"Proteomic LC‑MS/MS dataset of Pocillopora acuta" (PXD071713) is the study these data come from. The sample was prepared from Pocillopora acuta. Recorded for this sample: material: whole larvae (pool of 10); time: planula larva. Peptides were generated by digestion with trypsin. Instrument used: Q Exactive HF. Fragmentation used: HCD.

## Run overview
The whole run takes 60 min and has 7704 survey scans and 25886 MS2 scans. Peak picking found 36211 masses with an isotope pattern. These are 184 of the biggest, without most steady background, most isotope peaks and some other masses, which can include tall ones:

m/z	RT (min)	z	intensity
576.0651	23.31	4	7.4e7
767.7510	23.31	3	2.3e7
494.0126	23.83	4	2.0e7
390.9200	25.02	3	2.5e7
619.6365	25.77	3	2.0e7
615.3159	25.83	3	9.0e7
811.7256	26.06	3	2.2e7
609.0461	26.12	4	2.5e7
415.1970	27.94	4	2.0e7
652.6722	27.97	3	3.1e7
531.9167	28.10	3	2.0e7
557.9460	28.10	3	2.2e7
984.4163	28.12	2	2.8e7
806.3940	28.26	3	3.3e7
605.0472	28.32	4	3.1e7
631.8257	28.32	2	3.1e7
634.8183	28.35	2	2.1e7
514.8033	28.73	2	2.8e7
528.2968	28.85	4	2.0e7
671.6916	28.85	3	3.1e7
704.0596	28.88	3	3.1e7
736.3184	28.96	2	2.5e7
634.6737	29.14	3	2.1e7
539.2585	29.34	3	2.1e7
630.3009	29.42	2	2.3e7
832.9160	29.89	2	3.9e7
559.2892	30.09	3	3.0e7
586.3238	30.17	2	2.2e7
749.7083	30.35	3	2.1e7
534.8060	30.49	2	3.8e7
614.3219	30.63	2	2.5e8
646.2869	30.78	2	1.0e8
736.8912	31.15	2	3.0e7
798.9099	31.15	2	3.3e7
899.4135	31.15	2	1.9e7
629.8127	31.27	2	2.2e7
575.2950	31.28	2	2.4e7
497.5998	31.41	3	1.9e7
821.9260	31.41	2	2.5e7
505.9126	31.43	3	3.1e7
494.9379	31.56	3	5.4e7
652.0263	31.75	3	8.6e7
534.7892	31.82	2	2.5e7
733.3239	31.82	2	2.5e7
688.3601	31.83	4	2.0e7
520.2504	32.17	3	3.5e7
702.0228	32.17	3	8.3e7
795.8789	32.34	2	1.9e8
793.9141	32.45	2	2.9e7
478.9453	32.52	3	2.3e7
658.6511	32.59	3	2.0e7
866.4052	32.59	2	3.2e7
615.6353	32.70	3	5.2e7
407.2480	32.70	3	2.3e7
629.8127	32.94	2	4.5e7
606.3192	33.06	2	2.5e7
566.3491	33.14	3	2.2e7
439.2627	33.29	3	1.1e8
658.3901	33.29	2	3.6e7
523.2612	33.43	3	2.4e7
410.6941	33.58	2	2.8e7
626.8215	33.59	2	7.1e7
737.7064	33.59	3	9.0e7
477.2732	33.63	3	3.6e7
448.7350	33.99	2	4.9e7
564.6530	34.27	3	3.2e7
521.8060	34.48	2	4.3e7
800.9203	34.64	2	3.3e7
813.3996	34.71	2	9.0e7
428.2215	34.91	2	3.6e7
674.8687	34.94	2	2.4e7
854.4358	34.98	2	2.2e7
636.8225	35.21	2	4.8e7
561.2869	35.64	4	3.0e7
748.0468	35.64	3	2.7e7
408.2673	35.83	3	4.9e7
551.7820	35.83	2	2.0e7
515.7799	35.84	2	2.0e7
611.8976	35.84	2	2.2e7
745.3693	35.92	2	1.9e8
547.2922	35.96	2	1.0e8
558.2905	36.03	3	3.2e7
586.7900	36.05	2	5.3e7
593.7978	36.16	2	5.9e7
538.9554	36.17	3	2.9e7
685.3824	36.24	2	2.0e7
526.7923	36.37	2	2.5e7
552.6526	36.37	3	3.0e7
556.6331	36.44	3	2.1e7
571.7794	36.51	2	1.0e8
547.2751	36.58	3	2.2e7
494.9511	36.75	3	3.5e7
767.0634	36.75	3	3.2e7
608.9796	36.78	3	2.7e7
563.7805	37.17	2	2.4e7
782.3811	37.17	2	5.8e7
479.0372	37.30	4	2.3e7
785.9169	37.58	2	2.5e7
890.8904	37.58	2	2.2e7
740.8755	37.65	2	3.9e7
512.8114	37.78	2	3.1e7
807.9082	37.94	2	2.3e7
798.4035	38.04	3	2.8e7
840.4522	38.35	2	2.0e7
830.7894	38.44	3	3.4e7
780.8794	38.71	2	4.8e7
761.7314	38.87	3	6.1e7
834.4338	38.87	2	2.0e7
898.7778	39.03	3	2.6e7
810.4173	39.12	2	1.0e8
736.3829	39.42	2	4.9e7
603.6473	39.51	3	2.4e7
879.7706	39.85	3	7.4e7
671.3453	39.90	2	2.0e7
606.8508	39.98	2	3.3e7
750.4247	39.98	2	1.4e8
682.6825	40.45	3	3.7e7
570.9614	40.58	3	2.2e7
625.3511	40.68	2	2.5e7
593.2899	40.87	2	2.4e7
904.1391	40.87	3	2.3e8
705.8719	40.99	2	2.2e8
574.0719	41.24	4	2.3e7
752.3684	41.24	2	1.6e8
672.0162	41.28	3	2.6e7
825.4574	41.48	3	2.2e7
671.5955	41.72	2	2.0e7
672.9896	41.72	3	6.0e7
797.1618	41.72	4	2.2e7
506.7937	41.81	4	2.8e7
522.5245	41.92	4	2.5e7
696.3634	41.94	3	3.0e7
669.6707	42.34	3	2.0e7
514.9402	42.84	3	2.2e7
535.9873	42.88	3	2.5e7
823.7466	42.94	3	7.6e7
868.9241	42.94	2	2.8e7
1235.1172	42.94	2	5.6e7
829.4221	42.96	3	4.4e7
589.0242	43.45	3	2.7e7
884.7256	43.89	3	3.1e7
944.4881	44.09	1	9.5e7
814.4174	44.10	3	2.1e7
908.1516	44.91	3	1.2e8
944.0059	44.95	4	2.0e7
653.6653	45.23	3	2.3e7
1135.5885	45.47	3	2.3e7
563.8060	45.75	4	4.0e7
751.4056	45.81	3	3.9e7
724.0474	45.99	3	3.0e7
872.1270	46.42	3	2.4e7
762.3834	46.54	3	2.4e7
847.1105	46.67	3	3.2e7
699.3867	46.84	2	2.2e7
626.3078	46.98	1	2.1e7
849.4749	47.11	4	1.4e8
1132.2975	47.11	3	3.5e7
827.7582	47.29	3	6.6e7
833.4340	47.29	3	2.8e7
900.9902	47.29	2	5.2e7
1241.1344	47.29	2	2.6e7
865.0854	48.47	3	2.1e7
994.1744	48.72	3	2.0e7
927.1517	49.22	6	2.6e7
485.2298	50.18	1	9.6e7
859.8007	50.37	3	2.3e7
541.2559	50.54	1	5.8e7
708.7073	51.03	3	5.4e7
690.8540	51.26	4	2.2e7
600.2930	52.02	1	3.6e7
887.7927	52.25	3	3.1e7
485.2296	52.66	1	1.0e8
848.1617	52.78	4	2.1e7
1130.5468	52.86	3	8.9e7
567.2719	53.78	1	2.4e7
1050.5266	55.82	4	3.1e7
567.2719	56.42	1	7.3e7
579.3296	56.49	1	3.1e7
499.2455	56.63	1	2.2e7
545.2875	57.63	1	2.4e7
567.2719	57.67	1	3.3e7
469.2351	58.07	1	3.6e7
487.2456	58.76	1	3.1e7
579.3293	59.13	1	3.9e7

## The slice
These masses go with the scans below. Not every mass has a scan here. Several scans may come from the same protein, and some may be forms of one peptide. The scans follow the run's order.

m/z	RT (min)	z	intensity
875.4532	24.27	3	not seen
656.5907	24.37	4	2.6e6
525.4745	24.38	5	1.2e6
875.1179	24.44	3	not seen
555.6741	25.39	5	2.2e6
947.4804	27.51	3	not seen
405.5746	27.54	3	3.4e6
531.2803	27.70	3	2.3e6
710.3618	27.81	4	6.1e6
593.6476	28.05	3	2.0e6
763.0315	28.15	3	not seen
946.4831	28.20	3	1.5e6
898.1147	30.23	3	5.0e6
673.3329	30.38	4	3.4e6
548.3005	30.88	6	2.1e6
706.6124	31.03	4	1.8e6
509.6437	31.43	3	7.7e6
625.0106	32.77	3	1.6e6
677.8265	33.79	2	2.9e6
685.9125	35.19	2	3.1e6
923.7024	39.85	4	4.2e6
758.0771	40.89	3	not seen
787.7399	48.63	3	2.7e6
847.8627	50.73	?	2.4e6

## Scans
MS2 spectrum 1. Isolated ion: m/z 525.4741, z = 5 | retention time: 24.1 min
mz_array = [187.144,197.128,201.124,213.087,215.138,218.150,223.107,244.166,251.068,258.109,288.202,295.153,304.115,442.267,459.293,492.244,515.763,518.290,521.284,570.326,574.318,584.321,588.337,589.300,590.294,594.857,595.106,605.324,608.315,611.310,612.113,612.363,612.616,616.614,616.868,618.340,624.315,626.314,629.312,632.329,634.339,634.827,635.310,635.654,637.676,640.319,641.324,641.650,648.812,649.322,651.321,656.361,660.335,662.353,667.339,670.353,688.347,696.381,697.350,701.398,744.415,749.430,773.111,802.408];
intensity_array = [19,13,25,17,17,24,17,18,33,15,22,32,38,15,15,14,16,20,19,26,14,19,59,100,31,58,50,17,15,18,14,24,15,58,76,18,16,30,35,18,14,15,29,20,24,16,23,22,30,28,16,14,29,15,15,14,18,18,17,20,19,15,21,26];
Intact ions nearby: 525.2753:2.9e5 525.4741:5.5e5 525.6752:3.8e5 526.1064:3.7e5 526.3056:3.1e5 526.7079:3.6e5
Candidates:
1. KGPEEFKVDEHPKPDSTIEQLAK isolated at M+1, 65%
From: Uncharacterized protein (pdam_00017978, A0A3M6UYN5, Pocillopora damicornis), if the peptide is right
Peak annotations: 201.124 = y2-NH3, 218.150 = y2, 442.267 = y4-NH3, 459.293 = y4, 515.763 = b9²⁺, 570.326 = y5-H2O, 588.337 = y5, 641.324 = b17³⁺, 648.812 = b11²⁺, 688.347 = b12-H2O²⁺, 697.350 = b12²⁺, 802.408 = b21³⁺

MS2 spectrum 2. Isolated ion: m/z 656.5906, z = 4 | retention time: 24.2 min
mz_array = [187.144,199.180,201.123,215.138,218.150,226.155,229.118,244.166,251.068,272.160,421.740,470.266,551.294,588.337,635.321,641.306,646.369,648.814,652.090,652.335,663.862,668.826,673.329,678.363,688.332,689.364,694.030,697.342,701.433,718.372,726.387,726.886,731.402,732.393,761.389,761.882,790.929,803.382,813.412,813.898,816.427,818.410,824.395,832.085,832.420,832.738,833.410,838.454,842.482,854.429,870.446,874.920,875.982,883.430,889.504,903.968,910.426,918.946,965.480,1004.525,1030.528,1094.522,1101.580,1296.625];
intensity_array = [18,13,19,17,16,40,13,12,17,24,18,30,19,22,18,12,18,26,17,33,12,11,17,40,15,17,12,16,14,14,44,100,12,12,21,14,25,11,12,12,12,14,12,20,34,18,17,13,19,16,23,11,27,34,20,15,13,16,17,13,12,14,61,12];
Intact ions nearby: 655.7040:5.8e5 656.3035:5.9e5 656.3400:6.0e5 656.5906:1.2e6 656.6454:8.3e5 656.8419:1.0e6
Candidates:
1. KGPEEFKVDEHPKPDSTIEQLAK isolated at M+1, 99%
From: Uncharacterized protein (pdam_00017978, A0A3M6UYN5, Pocillopora damicornis)
Peak annotations: 201.123 = y2-NH3, 218.150 = y2, 551.294 = y10²⁺, 588.337 = y5, 641.306 = b17³⁺, 648.814 = b11²⁺, 652.090 = prec-NH3⁴⁺, 652.335 = prec-NH3⁴⁺ isotope, 663.862 = y12²⁺, 688.332 = b6, 697.342 = b12²⁺, 732.393 = y13²⁺, 761.389 = b13²⁺, 816.427 = b7, 832.085 = y22³⁺, 832.420 = y22³⁺ isotope, 854.429 = y15²⁺, 889.504 = y8, 903.968 = y16²⁺, 1004.525 = y9, 1030.528 = b9, 1101.580 = y10, 1296.625 = b11

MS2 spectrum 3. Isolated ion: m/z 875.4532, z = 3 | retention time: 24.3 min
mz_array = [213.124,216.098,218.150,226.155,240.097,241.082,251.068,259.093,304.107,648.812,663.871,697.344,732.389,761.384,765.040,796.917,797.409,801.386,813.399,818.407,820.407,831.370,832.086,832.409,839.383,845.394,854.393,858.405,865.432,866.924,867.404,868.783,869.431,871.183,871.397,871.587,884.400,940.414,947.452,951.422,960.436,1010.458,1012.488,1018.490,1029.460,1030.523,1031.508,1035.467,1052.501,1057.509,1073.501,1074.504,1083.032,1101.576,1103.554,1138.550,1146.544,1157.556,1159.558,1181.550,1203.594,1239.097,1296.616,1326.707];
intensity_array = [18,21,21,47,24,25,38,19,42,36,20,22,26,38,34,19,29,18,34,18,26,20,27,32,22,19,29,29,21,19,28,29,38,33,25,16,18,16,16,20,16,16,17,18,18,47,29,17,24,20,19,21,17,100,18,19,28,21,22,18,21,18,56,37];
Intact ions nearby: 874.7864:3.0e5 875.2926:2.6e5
Candidates:
1. KGPEEFKVDEHPKPDSTIEQLAK isolated at M+2, 90%
From: Uncharacterized protein (pdam_00017978, A0A3M6UYN5, Pocillopora damicornis)
Peak annotations: 218.150 = y2, 648.812 = b11²⁺, 663.871 = y12²⁺, 697.344 = b12²⁺, 732.389 = y13²⁺, 761.384 = b13²⁺, 796.917 = y14²⁺, 801.386 = b14-NH3²⁺, 832.086 = y22³⁺, 868.783 = prec-H2O³⁺, 1030.523 = b9, 1101.576 = y10, 1146.544 = b20²⁺, 1159.558 = b10, 1239.097 = y22-NH3²⁺, 1296.616 = b11, 1326.707 = y12

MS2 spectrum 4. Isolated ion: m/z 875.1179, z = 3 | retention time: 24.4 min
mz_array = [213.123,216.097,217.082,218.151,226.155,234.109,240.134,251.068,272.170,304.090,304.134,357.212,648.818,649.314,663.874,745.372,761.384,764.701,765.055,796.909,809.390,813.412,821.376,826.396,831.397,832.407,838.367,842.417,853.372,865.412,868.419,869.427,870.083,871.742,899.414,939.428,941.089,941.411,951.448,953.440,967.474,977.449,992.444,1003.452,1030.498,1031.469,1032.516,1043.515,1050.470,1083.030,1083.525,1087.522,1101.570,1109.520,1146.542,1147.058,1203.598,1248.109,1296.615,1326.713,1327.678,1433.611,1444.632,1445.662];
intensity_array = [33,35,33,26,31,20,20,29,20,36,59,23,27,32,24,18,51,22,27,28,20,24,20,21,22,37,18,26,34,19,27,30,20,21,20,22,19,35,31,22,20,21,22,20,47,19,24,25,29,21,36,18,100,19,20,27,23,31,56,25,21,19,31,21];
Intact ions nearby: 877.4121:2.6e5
Candidates:
1. KGPEEFKVDEHPKPDSTIEQLAK isolated at M+1, 25%
From: Uncharacterized protein (pdam_00017978, A0A3M6UYN5, Pocillopora damicornis), if the peptide is right
Peak annotations: 218.151 = y2, 648.818 = b11²⁺, 649.314 = b11²⁺ isotope, 663.874 = y12²⁺, 761.384 = b13²⁺, 796.909 = y14²⁺, 1030.498 = b9, 1032.516 = y18-H2O²⁺, 1101.570 = y10, 1146.542 = b20²⁺, 1296.615 = b11, 1326.713 = y12

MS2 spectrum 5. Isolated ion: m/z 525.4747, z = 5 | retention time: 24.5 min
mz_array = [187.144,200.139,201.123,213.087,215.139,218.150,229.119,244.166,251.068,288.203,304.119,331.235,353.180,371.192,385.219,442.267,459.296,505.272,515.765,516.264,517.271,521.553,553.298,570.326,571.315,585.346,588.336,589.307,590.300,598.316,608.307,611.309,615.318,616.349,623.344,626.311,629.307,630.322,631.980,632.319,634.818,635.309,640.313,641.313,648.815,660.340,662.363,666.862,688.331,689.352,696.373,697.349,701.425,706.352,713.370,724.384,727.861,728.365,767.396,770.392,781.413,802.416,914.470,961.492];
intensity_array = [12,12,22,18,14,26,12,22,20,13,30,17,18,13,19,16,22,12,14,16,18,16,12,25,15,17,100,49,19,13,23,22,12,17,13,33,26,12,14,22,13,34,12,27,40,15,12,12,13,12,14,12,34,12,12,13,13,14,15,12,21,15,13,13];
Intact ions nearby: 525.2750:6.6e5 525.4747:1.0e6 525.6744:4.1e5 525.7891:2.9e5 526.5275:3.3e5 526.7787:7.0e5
Candidates:
1. KGPEEFKVDEHPKPDSTIEQLAK isolated at M+1, 90%
From: Uncharacterized protein (pdam_00017978, A0A3M6UYN5, Pocillopora damicornis)
Peak annotations: 200.139 = y2-H2O, 201.123 = y2-NH3, 218.150 = y2, 331.235 = y3, 353.180 = internal IEQ-H2O, 371.192 = internal IEQ, 442.267 = y4-NH3, 459.296 = y4, 515.765 = b9²⁺, 516.264 = b9²⁺ isotope, 570.326 = y5-H2O, 571.315 = y5-NH3, 588.336 = y5, 640.313 = b11-NH3²⁺, 641.313 = b17³⁺, 648.815 = b11²⁺, 660.340 = a6, 688.331 = b6, 697.349 = b12²⁺, 701.425 = y6, 802.416 = b21³⁺

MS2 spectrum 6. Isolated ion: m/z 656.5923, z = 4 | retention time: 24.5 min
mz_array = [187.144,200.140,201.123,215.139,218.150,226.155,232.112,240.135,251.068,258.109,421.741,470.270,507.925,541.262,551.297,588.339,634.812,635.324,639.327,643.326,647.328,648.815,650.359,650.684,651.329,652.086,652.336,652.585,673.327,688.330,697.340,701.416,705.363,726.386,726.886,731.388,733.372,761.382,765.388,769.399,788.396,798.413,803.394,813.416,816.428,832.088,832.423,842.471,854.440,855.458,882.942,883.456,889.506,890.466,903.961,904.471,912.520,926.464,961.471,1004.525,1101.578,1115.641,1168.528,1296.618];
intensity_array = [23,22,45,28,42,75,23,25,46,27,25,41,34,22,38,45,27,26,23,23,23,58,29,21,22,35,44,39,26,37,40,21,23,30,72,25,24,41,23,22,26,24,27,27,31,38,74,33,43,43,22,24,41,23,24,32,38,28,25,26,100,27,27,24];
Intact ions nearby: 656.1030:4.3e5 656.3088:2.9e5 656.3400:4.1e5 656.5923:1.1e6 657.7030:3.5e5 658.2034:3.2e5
Candidates:
1. KGPEEFKVDEHPKPDSTIEQLAK isolated at M+1, 99%
From: Uncharacterized protein (pdam_00017978, A0A3M6UYN5, Pocillopora damicornis)
Peak annotations: 187.144 = internal TI-CO, 200.140 = y2-H2O, 201.123 = y2-NH3, 215.139 = internal TI, 218.150 = y2, 226.155 = internal PK, 258.109 = internal EQ, 507.925 = b13³⁺, 541.262 = b5, 551.297 = y10²⁺, 588.339 = y5, 648.815 = b11²⁺, 652.086 = prec-NH3⁴⁺, 652.336 = prec-NH3⁴⁺ isotope, 652.585 = prec-NH3⁴⁺ 2nd isotope, 688.330 = b6, 697.340 = b12²⁺, 701.416 = y6, 761.382 = b13²⁺, 788.396 = y14-NH3²⁺, 798.413 = b7-H2O, 816.428 = b7, 832.088 = y22³⁺, 832.423 = y22³⁺ isotope, 854.440 = y15²⁺, 889.506 = y8, 903.961 = y16²⁺, 904.471 = y16²⁺ isotope, 961.471 = b17²⁺, 1004.525 = y9, 1101.578 = y10, 1296.618 = b11

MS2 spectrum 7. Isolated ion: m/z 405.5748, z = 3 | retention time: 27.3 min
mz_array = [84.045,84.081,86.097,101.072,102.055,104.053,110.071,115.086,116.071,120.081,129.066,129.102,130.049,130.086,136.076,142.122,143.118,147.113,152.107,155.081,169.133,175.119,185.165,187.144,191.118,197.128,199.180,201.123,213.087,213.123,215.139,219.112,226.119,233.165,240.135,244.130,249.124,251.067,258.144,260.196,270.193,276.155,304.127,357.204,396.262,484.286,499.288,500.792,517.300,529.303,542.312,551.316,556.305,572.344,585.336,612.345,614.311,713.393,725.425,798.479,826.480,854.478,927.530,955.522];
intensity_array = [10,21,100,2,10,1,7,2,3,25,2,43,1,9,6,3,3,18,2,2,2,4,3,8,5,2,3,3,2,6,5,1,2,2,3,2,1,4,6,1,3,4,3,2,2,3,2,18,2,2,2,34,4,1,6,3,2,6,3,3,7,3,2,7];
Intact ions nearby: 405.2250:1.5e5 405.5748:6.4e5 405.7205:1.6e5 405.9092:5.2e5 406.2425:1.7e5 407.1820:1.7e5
Candidates:
1. LTLRVDQLEK, 50%
2. LTLRVDQIEK, 50%
The sequence fits with Ile and with Leu.
From: Elongation factor 1-delta (PMEA_00034114, A0AAU9XZK5, Pocillopora meandrina)
Peak annotations (first sequence): 84.045 = Imm-E-H2O, 84.081 = Imm-K-NH3, 86.097 = Imm-L/I, 101.072 = Imm-Q, 102.055 = Imm-E, 129.102 = y1-H2O, 130.086 = y1-NH3, 147.113 = y1, 187.144 = a2, 197.128 = b2-H2O, 215.139 = b2, 258.144 = y2-H2O, 270.193 = internal LR, 276.155 = y2, 484.286 = internal LRVD, 499.288 = y4-H2O, 500.792 = y8²⁺, 517.300 = y4, 542.312 = y9-H2O²⁺, 551.316 = y9²⁺, 614.311 = y5-H2O, 798.479 = a7, 826.480 = b7

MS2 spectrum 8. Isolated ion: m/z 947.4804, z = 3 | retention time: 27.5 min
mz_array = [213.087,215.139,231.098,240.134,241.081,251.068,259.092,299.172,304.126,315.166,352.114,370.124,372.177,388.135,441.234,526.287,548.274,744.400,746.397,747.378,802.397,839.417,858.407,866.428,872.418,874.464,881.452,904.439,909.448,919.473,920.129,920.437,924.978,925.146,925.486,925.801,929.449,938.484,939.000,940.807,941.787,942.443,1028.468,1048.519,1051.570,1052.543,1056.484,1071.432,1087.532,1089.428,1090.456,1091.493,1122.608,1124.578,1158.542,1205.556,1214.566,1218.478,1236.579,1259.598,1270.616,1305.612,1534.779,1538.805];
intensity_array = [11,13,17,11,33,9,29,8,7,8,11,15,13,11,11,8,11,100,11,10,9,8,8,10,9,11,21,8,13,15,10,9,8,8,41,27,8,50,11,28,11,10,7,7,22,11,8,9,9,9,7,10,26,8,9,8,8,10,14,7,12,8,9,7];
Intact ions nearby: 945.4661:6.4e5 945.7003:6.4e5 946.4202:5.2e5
Candidates:
1. ELELDM[+15.9949]NKTNVNGGAIALGHPVGTSGAR isolated at M+3, 60%
2. ELELDM[+15.9949]N[+0.9840]KTNVNGGAIALGHPVGTSGAR isolated at M+2, 25%
Either deamidation, or the instrument picked a heavier isotope.
From: Uncharacterized protein (pdam_00017978, A0A3M6UYN5, Pocillopora damicornis)
Peak annotations (first sequence): 215.139 = a2, 299.172 = internal GGAI, 315.166 = y7-H2O²⁺, 372.177 = b3, 441.234 = y9²⁺, 526.287 = y11²⁺, 548.274 = y6, 744.400 = y8, 858.407 = b16²⁺, 874.464 = y19²⁺, 881.452 = y9, 924.978 = y20²⁺, 925.146 = prec-CH4SO³⁺, 925.486 = prec-CH4SO³⁺ isotope, 938.484 = y10, 940.807 = prec-NH3³⁺, 1051.570 = y11, 1087.532 = b21-NH3²⁺, 1122.608 = y12, 1259.598 = b25-NH3²⁺, 1534.779 = y17

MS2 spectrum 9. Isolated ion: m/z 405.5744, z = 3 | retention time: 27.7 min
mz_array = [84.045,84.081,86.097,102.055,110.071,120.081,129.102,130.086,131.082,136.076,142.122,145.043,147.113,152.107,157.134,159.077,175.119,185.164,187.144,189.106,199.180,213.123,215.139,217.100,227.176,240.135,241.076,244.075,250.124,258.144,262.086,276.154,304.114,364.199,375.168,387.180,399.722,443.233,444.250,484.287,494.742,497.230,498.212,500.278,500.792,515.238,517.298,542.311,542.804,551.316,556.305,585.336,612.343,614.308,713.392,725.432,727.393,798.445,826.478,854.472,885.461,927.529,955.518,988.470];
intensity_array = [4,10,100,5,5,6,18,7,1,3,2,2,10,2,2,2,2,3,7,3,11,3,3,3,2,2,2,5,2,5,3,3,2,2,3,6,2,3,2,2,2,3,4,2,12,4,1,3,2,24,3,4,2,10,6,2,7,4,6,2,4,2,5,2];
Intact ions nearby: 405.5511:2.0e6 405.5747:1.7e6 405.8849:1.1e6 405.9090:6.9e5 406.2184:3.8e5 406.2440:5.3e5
Candidates:
1. LTLRVDQLEK, 50%
2. LTLRVDQIEK, 50%
The sequence fits with Ile and with Leu.
From: Elongation factor 1-delta (PMEA_00034114, A0AAU9XZK5, Pocillopora meandrina)
Peak annotations (first sequence): 84.045 = Imm-E-H2O, 84.081 = Imm-K-NH3, 86.097 = Imm-L/I, 102.055 = Imm-E, 129.102 = y1-H2O, 130.086 = y1-NH3, 147.113 = y1, 187.144 = a2, 215.139 = b2, 258.144 = y2-H2O, 276.154 = y2, 444.250 = y7²⁺, 484.287 = internal LRVD, 500.792 = y8²⁺, 517.298 = y4, 542.311 = y9-H2O²⁺, 542.804 = y9-NH3²⁺, 551.316 = y9²⁺, 614.308 = y5-H2O, 826.478 = b7

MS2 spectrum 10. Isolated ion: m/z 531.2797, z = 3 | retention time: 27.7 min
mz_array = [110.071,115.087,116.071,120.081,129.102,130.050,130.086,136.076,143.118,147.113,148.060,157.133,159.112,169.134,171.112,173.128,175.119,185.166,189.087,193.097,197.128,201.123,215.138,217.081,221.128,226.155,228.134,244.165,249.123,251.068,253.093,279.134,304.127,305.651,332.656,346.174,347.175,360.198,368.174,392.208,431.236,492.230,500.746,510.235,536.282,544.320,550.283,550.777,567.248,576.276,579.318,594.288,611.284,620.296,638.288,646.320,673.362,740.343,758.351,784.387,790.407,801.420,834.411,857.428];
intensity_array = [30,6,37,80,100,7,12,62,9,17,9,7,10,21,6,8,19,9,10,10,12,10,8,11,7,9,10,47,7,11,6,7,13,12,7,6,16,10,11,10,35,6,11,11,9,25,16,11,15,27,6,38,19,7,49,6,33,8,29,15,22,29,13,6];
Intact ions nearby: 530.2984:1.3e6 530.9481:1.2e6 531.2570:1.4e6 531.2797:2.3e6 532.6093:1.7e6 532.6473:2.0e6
Candidates:
1. KGSSFSPVQEIANAR isolated at M+1, 99%
From: Elongation factor 1-delta (PMEA_00034114, A0AAU9XZK5, Pocillopora meandrina)
Peak annotations: 120.081 = Imm-F, 175.119 = y1, 346.174 = b7²⁺, 360.198 = y3, 392.208 = y7-H2O²⁺, 431.236 = y4, 544.320 = y5, 576.276 = b6-H2O, 594.288 = b6, 673.362 = y6, 784.387 = y7-NH3, 790.407 = b8, 801.420 = y7

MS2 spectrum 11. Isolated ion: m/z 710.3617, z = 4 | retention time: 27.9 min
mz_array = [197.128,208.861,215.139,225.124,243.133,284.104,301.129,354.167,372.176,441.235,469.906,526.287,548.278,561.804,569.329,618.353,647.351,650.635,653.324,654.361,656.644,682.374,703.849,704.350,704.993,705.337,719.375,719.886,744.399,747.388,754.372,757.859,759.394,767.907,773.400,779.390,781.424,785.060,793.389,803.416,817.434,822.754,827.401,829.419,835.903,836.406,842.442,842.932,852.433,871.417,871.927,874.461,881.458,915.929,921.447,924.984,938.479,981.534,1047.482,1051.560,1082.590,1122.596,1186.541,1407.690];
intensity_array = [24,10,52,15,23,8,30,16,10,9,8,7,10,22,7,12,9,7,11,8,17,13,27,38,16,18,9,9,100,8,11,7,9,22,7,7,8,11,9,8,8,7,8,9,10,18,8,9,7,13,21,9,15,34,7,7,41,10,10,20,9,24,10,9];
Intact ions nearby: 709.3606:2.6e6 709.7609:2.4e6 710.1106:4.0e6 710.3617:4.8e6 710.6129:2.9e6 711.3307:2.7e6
Candidates:
1. ELELDM[+15.9949]NKTNVNGGAIALGHPVGTSGAR isolated at M+1, 98%
From: Uncharacterized protein (pdam_00017978, A0A3M6UYN5, Pocillopora damicornis)
Peak annotations: 197.128 = internal PV, 215.139 = a2, 225.124 = b2-H2O, 243.133 = b2, 354.167 = b3-H2O, 372.176 = b3, 441.235 = y9²⁺, 526.287 = y11²⁺, 548.278 = y6, 561.804 = y12²⁺, 647.351 = y7, 682.374 = y15²⁺, 744.399 = y8, 759.394 = y17-NH3²⁺, 767.907 = y17²⁺, 785.060 = y24³⁺, 817.434 = y18²⁺, 822.754 = y25³⁺, 874.461 = y19²⁺, 881.458 = y9, 921.447 = y10-NH3, 924.984 = y20²⁺, 938.479 = y10, 1051.560 = y11, 1122.596 = y12, 1186.541 = b10-H2O

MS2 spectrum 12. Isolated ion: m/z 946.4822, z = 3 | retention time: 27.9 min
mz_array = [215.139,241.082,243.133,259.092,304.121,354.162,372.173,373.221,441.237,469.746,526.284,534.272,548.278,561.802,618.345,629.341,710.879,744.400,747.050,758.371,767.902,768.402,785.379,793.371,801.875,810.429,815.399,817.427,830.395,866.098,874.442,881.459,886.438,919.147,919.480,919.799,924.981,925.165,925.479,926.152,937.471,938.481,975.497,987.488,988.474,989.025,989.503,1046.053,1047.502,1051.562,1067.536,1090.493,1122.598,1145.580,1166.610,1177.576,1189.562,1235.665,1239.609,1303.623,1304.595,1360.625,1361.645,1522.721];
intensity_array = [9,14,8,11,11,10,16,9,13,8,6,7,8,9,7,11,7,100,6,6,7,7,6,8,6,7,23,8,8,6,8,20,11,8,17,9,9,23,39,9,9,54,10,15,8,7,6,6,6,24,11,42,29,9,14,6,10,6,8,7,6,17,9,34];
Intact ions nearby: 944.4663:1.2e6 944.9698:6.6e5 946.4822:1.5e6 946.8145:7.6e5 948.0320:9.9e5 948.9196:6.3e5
Candidates:
1. ELELDM[+15.9949]NKTNVNGGAIALGHPVGTSGAR, 99%
From: Uncharacterized protein (pdam_00017978, A0A3M6UYN5, Pocillopora damicornis)
Peak annotations: 215.139 = a2, 243.133 = b2, 354.162 = b3-H2O, 372.173 = b3, 441.237 = y9²⁺, 469.746 = y10²⁺, 526.284 = y11²⁺, 548.278 = y6, 561.802 = y12²⁺, 618.345 = y13²⁺, 629.341 = y7-H2O, 710.879 = y16²⁺, 744.400 = y8, 767.902 = y17²⁺, 768.402 = y17²⁺ isotope, 793.371 = b15-NH3²⁺, 801.875 = b15²⁺, 817.427 = y18²⁺, 881.459 = y9, 924.981 = y20²⁺, 938.481 = y10, 989.025 = y21²⁺, 1046.053 = y22²⁺, 1047.502 = b20²⁺, 1051.562 = y11, 1090.493 = b9, 1122.598 = y12, 1145.580 = b22²⁺, 1235.665 = y13, 1239.609 = b11-CH4SO, 1303.623 = b11

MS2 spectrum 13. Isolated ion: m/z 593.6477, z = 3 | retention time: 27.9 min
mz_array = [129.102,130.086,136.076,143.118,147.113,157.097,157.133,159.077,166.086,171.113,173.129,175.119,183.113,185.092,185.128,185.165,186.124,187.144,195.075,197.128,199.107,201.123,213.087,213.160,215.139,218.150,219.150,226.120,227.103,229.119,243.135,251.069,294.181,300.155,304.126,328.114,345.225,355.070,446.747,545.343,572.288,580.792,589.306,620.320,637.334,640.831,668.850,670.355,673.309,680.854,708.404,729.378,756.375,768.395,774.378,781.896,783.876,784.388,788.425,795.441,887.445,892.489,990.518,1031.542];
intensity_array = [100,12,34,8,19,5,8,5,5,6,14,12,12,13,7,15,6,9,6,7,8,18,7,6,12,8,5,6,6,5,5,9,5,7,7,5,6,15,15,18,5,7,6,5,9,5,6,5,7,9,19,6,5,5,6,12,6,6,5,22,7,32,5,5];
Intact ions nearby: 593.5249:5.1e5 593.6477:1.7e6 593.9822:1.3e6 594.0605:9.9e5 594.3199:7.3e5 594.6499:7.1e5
Candidates:
1. ITKDGVDGTPSYSILGR, 99%
From: Outer dense fiber protein 3 (pdam_00009890, A0A3M6TGX3, Pocillopora damicornis)
Peak annotations: 136.076 = Imm-Y, 175.119 = y1, 187.144 = a2, 197.128 = b2-H2O, 215.139 = b2, 345.225 = y3, 446.747 = y8²⁺, 545.343 = y5, 708.404 = y6, 729.378 = b7, 768.395 = b8-H2O, 795.441 = y7, 887.445 = b9, 892.489 = y8

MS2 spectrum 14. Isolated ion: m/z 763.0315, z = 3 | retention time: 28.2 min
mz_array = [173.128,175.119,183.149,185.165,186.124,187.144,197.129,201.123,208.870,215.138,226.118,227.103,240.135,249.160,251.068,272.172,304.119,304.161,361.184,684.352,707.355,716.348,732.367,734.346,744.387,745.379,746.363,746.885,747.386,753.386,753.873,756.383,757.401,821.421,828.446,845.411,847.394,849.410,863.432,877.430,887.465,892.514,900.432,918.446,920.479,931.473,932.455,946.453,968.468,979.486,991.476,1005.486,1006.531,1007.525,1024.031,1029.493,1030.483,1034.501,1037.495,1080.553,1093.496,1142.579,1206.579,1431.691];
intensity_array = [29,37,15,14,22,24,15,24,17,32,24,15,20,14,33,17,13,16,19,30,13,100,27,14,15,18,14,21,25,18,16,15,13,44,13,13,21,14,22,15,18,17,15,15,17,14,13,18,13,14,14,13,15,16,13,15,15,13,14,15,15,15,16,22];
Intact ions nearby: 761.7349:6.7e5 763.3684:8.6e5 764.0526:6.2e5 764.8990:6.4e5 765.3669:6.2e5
Candidates:
1. ITDGEEPLPQIM[+15.9949]VDGKADGER isolated at M+1, 99%
From: Asparagine--tRNA ligase, cytoplasmic (PMEA_00010692, A0AAU9VU95, Pocillopora meandrina)
Peak annotations: 175.119 = y1, 187.144 = a2, 197.129 = b2-H2O, 215.138 = b2, 304.161 = y2, 361.184 = y3, 684.352 = y13-CH4SO²⁺, 707.355 = y13-H2O²⁺, 716.348 = y13²⁺, 732.367 = y7, 821.421 = y15²⁺, 847.394 = y8, 877.430 = y16-NH3²⁺, 946.453 = y9, 1029.493 = y10-CH4SO, 1093.496 = y10, 1142.579 = y11-CH4SO, 1206.579 = y11, 1431.691 = y13

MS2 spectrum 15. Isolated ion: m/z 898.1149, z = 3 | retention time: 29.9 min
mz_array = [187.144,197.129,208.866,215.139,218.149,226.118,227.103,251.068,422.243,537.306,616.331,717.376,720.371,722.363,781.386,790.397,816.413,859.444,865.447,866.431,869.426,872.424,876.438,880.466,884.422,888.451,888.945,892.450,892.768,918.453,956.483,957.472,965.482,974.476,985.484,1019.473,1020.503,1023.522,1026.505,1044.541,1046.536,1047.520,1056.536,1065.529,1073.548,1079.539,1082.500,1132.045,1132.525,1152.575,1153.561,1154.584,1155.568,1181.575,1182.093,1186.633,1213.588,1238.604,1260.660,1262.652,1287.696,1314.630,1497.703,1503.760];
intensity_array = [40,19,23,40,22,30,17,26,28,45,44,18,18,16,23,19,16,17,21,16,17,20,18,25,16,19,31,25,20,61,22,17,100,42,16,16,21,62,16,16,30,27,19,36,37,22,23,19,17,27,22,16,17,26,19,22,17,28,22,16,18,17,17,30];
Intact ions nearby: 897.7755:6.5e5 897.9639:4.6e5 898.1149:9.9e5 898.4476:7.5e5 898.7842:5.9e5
Candidates:
1. ITDGEEPLPQIMVDGKADGERYEK isolated at M+2, 85%
From: Asparagine--tRNA ligase, cytoplasmic (PMEA_00010692, A0AAU9VU95, Pocillopora meandrina)
Peak annotations: 187.144 = a2, 197.129 = b2-H2O, 215.139 = b2, 781.386 = y6, 888.945 = b17-H2O²⁺, 918.453 = y16²⁺, 1023.522 = y18²⁺, 1079.539 = y19-NH3²⁺, 1152.575 = y10, 1497.703 = y13

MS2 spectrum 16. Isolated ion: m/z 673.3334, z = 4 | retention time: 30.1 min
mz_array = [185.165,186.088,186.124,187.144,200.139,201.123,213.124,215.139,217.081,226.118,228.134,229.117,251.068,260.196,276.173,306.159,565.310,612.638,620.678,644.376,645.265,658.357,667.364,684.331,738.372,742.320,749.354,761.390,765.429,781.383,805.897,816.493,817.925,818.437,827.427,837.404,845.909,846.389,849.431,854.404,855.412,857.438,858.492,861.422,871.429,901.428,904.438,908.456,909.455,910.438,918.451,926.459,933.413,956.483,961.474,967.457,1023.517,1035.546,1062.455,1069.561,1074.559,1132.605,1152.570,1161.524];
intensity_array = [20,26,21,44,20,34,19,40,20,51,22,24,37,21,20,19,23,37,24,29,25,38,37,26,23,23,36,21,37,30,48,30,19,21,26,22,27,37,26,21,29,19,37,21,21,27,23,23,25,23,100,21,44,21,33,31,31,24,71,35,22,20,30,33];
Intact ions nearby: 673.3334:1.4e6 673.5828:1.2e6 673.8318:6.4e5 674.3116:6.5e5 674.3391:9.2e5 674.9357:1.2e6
Candidates:
1. ITDGEEPLPQIMVDGKADGERYEK, 90%
From: Asparagine--tRNA ligase, cytoplasmic (PMEA_00010692, A0AAU9VU95, Pocillopora meandrina)
Peak annotations: 187.144 = a2, 215.139 = b2, 612.638 = y16³⁺, 645.265 = b6, 742.320 = b7, 749.354 = y13²⁺, 781.383 = y6, 805.897 = y14²⁺, 837.404 = b8-H2O, 855.412 = b8, 861.422 = y15-NH3²⁺, 909.455 = y16-H2O²⁺, 918.451 = y16²⁺, 967.457 = y8, 1023.517 = y18²⁺, 1152.570 = y10

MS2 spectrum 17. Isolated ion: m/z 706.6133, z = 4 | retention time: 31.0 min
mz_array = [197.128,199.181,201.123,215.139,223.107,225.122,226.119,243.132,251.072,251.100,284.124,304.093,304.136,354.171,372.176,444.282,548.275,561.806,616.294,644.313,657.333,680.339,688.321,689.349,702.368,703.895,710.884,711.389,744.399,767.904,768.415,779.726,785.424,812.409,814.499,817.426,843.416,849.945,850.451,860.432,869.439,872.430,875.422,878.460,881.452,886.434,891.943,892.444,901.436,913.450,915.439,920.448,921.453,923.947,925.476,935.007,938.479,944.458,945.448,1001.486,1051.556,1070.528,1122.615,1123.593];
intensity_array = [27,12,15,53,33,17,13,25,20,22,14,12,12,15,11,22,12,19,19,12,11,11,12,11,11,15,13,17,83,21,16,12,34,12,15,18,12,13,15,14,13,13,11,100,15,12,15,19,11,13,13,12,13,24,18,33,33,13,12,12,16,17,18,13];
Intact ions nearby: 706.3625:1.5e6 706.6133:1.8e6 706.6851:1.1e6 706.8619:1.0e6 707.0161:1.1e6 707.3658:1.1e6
Candidates:
1. ELELDMNKTNVNGGAIALGHPVGTSGAR isolated at M+2, 75%
2. ELELDMNKTNVN[+0.9840]GGAIALGHPVGTSGAR isolated at M+1, 10%
3. ELELDMNKTN[+0.9840]VNGGAIALGHPVGTSGAR isolated at M+1, 5%
Either deamidation, or the instrument picked a heavier isotope.
From: Uncharacterized protein (pdam_00017978, A0A3M6UYN5, Pocillopora damicornis)
Peak annotations (first sequence): 215.139 = a2, 225.122 = b2-H2O, 243.132 = b2, 354.171 = b3-H2O, 372.176 = b3, 548.275 = y6, 561.806 = y12²⁺, 644.313 = b11²⁺, 702.368 = y16-NH3²⁺, 710.884 = y16²⁺, 711.389 = y16²⁺ isotope, 744.399 = y8, 767.904 = y17²⁺, 779.726 = y24³⁺, 817.426 = y18²⁺, 860.432 = y26³⁺, 881.452 = y9, 921.453 = y10-NH3, 938.479 = y10, 1051.556 = y11, 1122.615 = y12

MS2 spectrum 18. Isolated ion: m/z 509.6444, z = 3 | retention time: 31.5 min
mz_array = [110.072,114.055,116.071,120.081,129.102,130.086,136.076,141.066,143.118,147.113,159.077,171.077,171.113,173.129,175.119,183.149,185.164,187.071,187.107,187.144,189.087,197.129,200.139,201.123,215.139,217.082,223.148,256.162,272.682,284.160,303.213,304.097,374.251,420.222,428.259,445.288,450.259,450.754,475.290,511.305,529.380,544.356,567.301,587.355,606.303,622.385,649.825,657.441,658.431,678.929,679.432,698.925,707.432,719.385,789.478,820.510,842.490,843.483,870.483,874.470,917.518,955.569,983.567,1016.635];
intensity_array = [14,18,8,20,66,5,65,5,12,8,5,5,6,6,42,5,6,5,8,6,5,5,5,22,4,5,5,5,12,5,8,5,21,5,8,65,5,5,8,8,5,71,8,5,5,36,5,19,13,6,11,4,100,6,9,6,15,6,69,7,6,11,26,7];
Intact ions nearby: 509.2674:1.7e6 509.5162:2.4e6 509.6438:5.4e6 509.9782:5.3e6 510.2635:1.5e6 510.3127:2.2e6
Candidates:
1. [+42.0106]-AGLARPVYIVAAKR, 99%
From: Uncharacterized protein (pdam_00017978, A0A3M6UYN5, Pocillopora damicornis)
Peak annotations: 114.055 = b1, 136.076 = Imm-Y, 143.118 = internal GL-CO, 171.077 = b2, 171.113 = internal GL, 175.119 = y1, 197.129 = internal PV, 200.139 = internal AK, 223.148 = y4²⁺, 272.682 = y5²⁺, 284.160 = b3, 303.213 = y2, 374.251 = y3, 428.259 = y4-NH3, 445.288 = y4, 475.290 = internal VYIV, 544.356 = y5, 622.385 = y11²⁺, 657.441 = y6, 678.929 = y12²⁺, 698.925 = y13-NH3²⁺, 820.510 = y7, 842.490 = a8, 870.483 = b8, 955.569 = a9, 983.567 = b9, 1016.635 = y9

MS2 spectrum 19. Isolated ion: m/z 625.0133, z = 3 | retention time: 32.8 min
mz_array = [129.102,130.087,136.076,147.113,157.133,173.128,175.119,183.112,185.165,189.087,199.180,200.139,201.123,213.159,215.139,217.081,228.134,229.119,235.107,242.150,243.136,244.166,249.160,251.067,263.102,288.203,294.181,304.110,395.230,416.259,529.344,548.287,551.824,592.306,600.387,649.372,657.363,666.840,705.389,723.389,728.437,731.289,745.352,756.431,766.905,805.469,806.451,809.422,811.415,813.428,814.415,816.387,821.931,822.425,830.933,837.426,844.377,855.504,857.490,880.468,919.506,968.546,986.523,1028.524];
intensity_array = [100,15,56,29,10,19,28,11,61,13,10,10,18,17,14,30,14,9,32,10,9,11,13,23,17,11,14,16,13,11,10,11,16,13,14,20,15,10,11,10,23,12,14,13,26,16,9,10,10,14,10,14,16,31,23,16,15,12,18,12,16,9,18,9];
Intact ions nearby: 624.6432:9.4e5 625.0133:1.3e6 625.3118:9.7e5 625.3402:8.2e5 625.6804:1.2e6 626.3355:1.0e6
Candidates:
1. LVQSLDDIRNPNITFK, 99%
From: Pyridoxal kinase (pdam_00007304, A0A3M6V1M7, Pocillopora damicornis)
Peak annotations: 129.102 = y1-H2O, 130.087 = y1-NH3, 147.113 = y1, 185.165 = a2, 213.159 = b2, 294.181 = y2, 395.230 = y3, 551.824 = y9²⁺, 723.389 = y12²⁺, 766.905 = y13²⁺, 821.931 = y14-H2O²⁺, 822.425 = y14-NH3²⁺, 830.933 = y14²⁺, 880.468 = y15²⁺
Probably co-isolated: DFEEQALQLR [z=2] - 175.119 = y1, 263.102 = b2, 288.203 = y2, 416.259 = y3, 529.344 = y4, 728.437 = y6, 986.523 = y8

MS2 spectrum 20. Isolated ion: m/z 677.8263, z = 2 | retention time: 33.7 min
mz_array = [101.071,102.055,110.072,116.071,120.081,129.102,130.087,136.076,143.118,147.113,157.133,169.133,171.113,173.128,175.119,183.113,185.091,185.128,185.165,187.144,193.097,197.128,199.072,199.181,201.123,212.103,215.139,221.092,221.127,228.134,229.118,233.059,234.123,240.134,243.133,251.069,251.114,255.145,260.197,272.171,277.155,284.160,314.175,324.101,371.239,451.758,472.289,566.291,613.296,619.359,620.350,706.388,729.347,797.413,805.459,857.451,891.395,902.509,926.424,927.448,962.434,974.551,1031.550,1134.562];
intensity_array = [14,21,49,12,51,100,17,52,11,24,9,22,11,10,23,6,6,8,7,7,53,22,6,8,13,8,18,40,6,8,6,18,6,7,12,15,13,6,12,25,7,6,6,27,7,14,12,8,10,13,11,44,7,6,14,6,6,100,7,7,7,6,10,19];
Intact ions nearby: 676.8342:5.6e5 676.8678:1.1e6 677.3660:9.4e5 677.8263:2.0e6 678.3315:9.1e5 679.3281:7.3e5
Candidates:
1. GYCEPVSFTVPR, 90%
From: Coronin (pdam_00006597, A0A3M6T8J8, Pocillopora damicornis)
Peak annotations: 102.055 = Imm-E, 120.081 = Imm-F, 136.076 = Imm-Y, 169.133 = internal PV-CO, 173.128 = internal TV-CO, 175.119 = y1, 183.113 = internal TV-H2O, 193.097 = a2, 197.128 = internal PV, 201.123 = internal TV, 221.092 = b2, 233.059 = internal CE, 255.145 = y2-NH3, 272.171 = y2, 284.160 = internal PVS, 324.101 = b3, 371.239 = y3, 451.758 = y8²⁺, 472.289 = y4, 619.359 = y5, 706.388 = y6, 805.459 = y7, 902.509 = y8, 1031.550 = y9, 1134.562 = y10

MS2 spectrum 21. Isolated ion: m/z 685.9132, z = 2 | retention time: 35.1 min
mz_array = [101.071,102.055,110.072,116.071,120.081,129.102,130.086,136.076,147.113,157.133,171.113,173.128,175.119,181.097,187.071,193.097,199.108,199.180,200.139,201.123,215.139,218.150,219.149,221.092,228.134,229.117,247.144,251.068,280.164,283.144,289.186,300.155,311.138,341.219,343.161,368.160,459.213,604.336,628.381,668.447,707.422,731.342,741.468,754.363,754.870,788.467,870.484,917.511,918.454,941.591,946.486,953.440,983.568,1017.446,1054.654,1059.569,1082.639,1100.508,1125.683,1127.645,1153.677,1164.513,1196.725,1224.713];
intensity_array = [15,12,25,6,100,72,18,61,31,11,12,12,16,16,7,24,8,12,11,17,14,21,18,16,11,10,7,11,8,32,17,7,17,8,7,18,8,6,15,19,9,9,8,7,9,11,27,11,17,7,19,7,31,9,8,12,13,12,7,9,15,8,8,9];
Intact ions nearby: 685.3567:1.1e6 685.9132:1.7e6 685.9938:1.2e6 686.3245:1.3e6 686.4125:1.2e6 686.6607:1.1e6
Compared with scan 18, this peptide measures about 156.10 Da lighter. The peaks in common include scan 18's b8 and b9. Shifted by that mass: that scan's y2 to 147.113 (y1 here), y3 to 218.150 (y2 here), y4 to 289.186 (y3 here).
Candidates:
1. [+42.0106]-AGLARPVYIVAAK, 85%
From: Uncharacterized protein (pdam_00017978, A0A3M6UYN5, Pocillopora damicornis)
Peak annotations: 129.102 = y1-H2O, 130.086 = y1-NH3, 136.076 = Imm-Y, 147.113 = y1, 200.139 = y2-H2O, 201.123 = y2-NH3, 218.150 = y2, 289.186 = y3, 707.422 = b7, 870.484 = b8, 983.568 = b9, 1082.639 = b10, 1125.683 = a11, 1153.677 = b11, 1196.725 = a12, 1224.713 = b12
Probably co-isolated: GYFVQPTVFTDVQDHM[+15.9949]R [z=3] - 175.119 = y1, 221.092 = b2, 368.160 = b3, 459.213 = y3, 1017.446 = y8, 1164.513 = y9

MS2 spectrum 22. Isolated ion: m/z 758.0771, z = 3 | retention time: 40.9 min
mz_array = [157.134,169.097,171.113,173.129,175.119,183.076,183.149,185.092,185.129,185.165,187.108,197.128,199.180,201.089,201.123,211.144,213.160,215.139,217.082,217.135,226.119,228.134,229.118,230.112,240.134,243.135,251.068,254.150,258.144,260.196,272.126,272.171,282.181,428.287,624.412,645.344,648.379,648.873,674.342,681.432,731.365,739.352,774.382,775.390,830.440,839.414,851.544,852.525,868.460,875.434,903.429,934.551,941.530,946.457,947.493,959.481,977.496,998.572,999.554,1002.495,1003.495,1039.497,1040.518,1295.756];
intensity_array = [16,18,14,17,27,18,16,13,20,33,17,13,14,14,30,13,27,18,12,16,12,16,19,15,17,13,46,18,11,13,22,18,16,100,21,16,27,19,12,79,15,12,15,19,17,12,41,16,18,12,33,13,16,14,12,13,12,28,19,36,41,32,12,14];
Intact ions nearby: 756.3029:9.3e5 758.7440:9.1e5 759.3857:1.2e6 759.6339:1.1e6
Candidates:
1. IASYSVAGVEPSIM[+15.9949]GIGPVPAIK, 90%
From: Uncharacterized protein (pdam_00017978, A0A3M6UYN5, Pocillopora damicornis)
Peak annotations: 157.134 = a2, 185.129 = b2, 228.134 = internal VAG, 240.134 = internal SVA-H2O, 254.150 = b3-H2O, 258.144 = internal SVA, 260.196 = y2, 282.181 = internal PAI, 428.287 = y4, 624.412 = y6, 648.379 = y13²⁺, 674.342 = b7-H2O, 681.432 = y7, 731.365 = b8-H2O, 830.440 = b9-H2O, 851.544 = y9, 959.481 = b10-H2O, 977.496 = b10, 998.572 = y10, 1295.756 = y13

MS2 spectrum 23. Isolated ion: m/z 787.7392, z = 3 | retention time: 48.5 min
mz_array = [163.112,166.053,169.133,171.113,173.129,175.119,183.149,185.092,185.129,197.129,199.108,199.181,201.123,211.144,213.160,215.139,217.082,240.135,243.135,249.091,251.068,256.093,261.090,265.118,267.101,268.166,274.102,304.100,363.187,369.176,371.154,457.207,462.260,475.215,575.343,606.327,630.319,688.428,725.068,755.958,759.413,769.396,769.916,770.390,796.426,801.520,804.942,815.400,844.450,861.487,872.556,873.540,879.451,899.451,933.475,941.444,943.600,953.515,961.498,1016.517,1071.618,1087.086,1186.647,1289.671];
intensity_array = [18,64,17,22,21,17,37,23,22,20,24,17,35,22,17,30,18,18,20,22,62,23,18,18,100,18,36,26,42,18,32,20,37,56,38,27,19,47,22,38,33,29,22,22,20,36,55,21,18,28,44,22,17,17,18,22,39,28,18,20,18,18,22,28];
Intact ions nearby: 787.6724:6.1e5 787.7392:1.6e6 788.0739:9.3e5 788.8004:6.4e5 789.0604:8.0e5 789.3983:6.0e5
Candidates:
1. DGTITAANASGICDGAAALILVSEK, 90%
From: Uncharacterized protein (pdam_00017978, A0A3M6UYN5, Pocillopora damicornis)
Peak annotations: 256.093 = b3-H2O, 274.102 = b3, 363.187 = y3, 369.176 = b4-H2O, 462.260 = y4, 575.343 = y5, 630.319 = b7, 688.428 = y6, 801.520 = y7, 815.400 = b9, 872.556 = y8, 941.444 = b11-H2O, 943.600 = y9, 1186.647 = y12, 1289.671 = y13

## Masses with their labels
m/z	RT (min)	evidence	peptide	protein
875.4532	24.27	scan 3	KGPEEFKVDEHPKPDSTIEQLAK isolated at M+2	Uncharacterized protein (A0A3M6UYN5)
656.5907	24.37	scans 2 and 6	KGPEEFKVDEHPKPDSTIEQLAK isolated at M+1	Uncharacterized protein (A0A3M6UYN5)
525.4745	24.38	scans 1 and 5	KGPEEFKVDEHPKPDSTIEQLAK isolated at M+1	Uncharacterized protein (A0A3M6UYN5)
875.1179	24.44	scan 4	KGPEEFKVDEHPKPDSTIEQLAK isolated at M+1 (only a guess)	Uncharacterized protein (A0A3M6UYN5), if the peptide is right
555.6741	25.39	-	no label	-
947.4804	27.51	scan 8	ELELDM[+15.9949]NKTNVNGGAIALGHPVGTSGAR isolated at M+3 (uncertain)	Uncharacterized protein (A0A3M6UYN5)
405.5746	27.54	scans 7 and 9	LTLRVDQLEK (I or L uncertain)	Elongation factor 1-delta (A0AAU9XZK5)
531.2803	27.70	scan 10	KGSSFSPVQEIANAR isolated at M+1	Elongation factor 1-delta (A0AAU9XZK5)
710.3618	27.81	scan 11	ELELDM[+15.9949]NKTNVNGGAIALGHPVGTSGAR isolated at M+1	Uncharacterized protein (A0A3M6UYN5)
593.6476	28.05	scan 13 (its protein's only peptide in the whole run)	ITKDGVDGTPSYSILGR	Outer dense fiber protein 3 (A0A3M6TGX3) (rests on one peptide)
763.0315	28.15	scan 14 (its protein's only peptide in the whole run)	ITDGEEPLPQIM[+15.9949]VDGKADGER isolated at M+1	Asparagine--tRNA ligase, cytoplasmic (A0AAU9VU95) (rests on one peptide)
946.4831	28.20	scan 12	ELELDM[+15.9949]NKTNVNGGAIALGHPVGTSGAR	Uncharacterized protein (A0A3M6UYN5)
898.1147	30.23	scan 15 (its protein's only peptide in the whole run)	ITDGEEPLPQIMVDGKADGERYEK isolated at M+2	Asparagine--tRNA ligase, cytoplasmic (A0AAU9VU95) (rests on one peptide)
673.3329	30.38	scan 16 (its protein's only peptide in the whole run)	ITDGEEPLPQIMVDGKADGERYEK	Asparagine--tRNA ligase, cytoplasmic (A0AAU9VU95) (rests on one peptide)
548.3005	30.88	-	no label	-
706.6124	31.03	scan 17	ELELDMNKTNVNGGAIALGHPVGTSGAR isolated at M+2 (uncertain)	Uncharacterized protein (A0A3M6UYN5)
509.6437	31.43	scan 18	[+42.0106]-AGLARPVYIVAAKR	Uncharacterized protein (A0A3M6UYN5)
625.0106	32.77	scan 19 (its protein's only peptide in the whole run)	LVQSLDDIRNPNITFK	Pyridoxal kinase (A0A3M6V1M7) (rests on one peptide)
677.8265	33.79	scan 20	GYCEPVSFTVPR	Coronin (A0A3M6T8J8)
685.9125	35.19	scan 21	[+42.0106]-AGLARPVYIVAAK	Uncharacterized protein (A0A3M6UYN5)
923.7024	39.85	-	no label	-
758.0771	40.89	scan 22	IASYSVAGVEPSIM[+15.9949]GIGPVPAIK	Uncharacterized protein (A0A3M6UYN5)
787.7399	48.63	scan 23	DGTITAANASGICDGAAALILVSEK	Uncharacterized protein (A0A3M6UYN5)
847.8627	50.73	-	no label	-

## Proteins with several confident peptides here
- Scans 2, 3, 5, 6, 8, 11, 12, 17, 18, 21, 22 and 23: 6 peptides of Uncharacterized protein (pdam_00017978, A0A3M6UYN5, Pocillopora damicornis). These scans cover residues 2-15, 213-235, 243-267, 280-302 and 334-361 of its 398 residues. Scans 1 and 4 may belong here too.
- Scans 7, 9 and 10: 2 peptides of Elongation factor 1-delta (PMEA_00034114, A0AAU9XZK5, Pocillopora meandrina). These scans cover residues 41-55 and 103-112 of its 263 residues.
- Scans 14, 15 and 16: 2 peptides of Asparagine--tRNA ligase, cytoplasmic (PMEA_00010692, A0AAU9VU95, Pocillopora meandrina). These scans cover residues 94-117 of its 608 residues.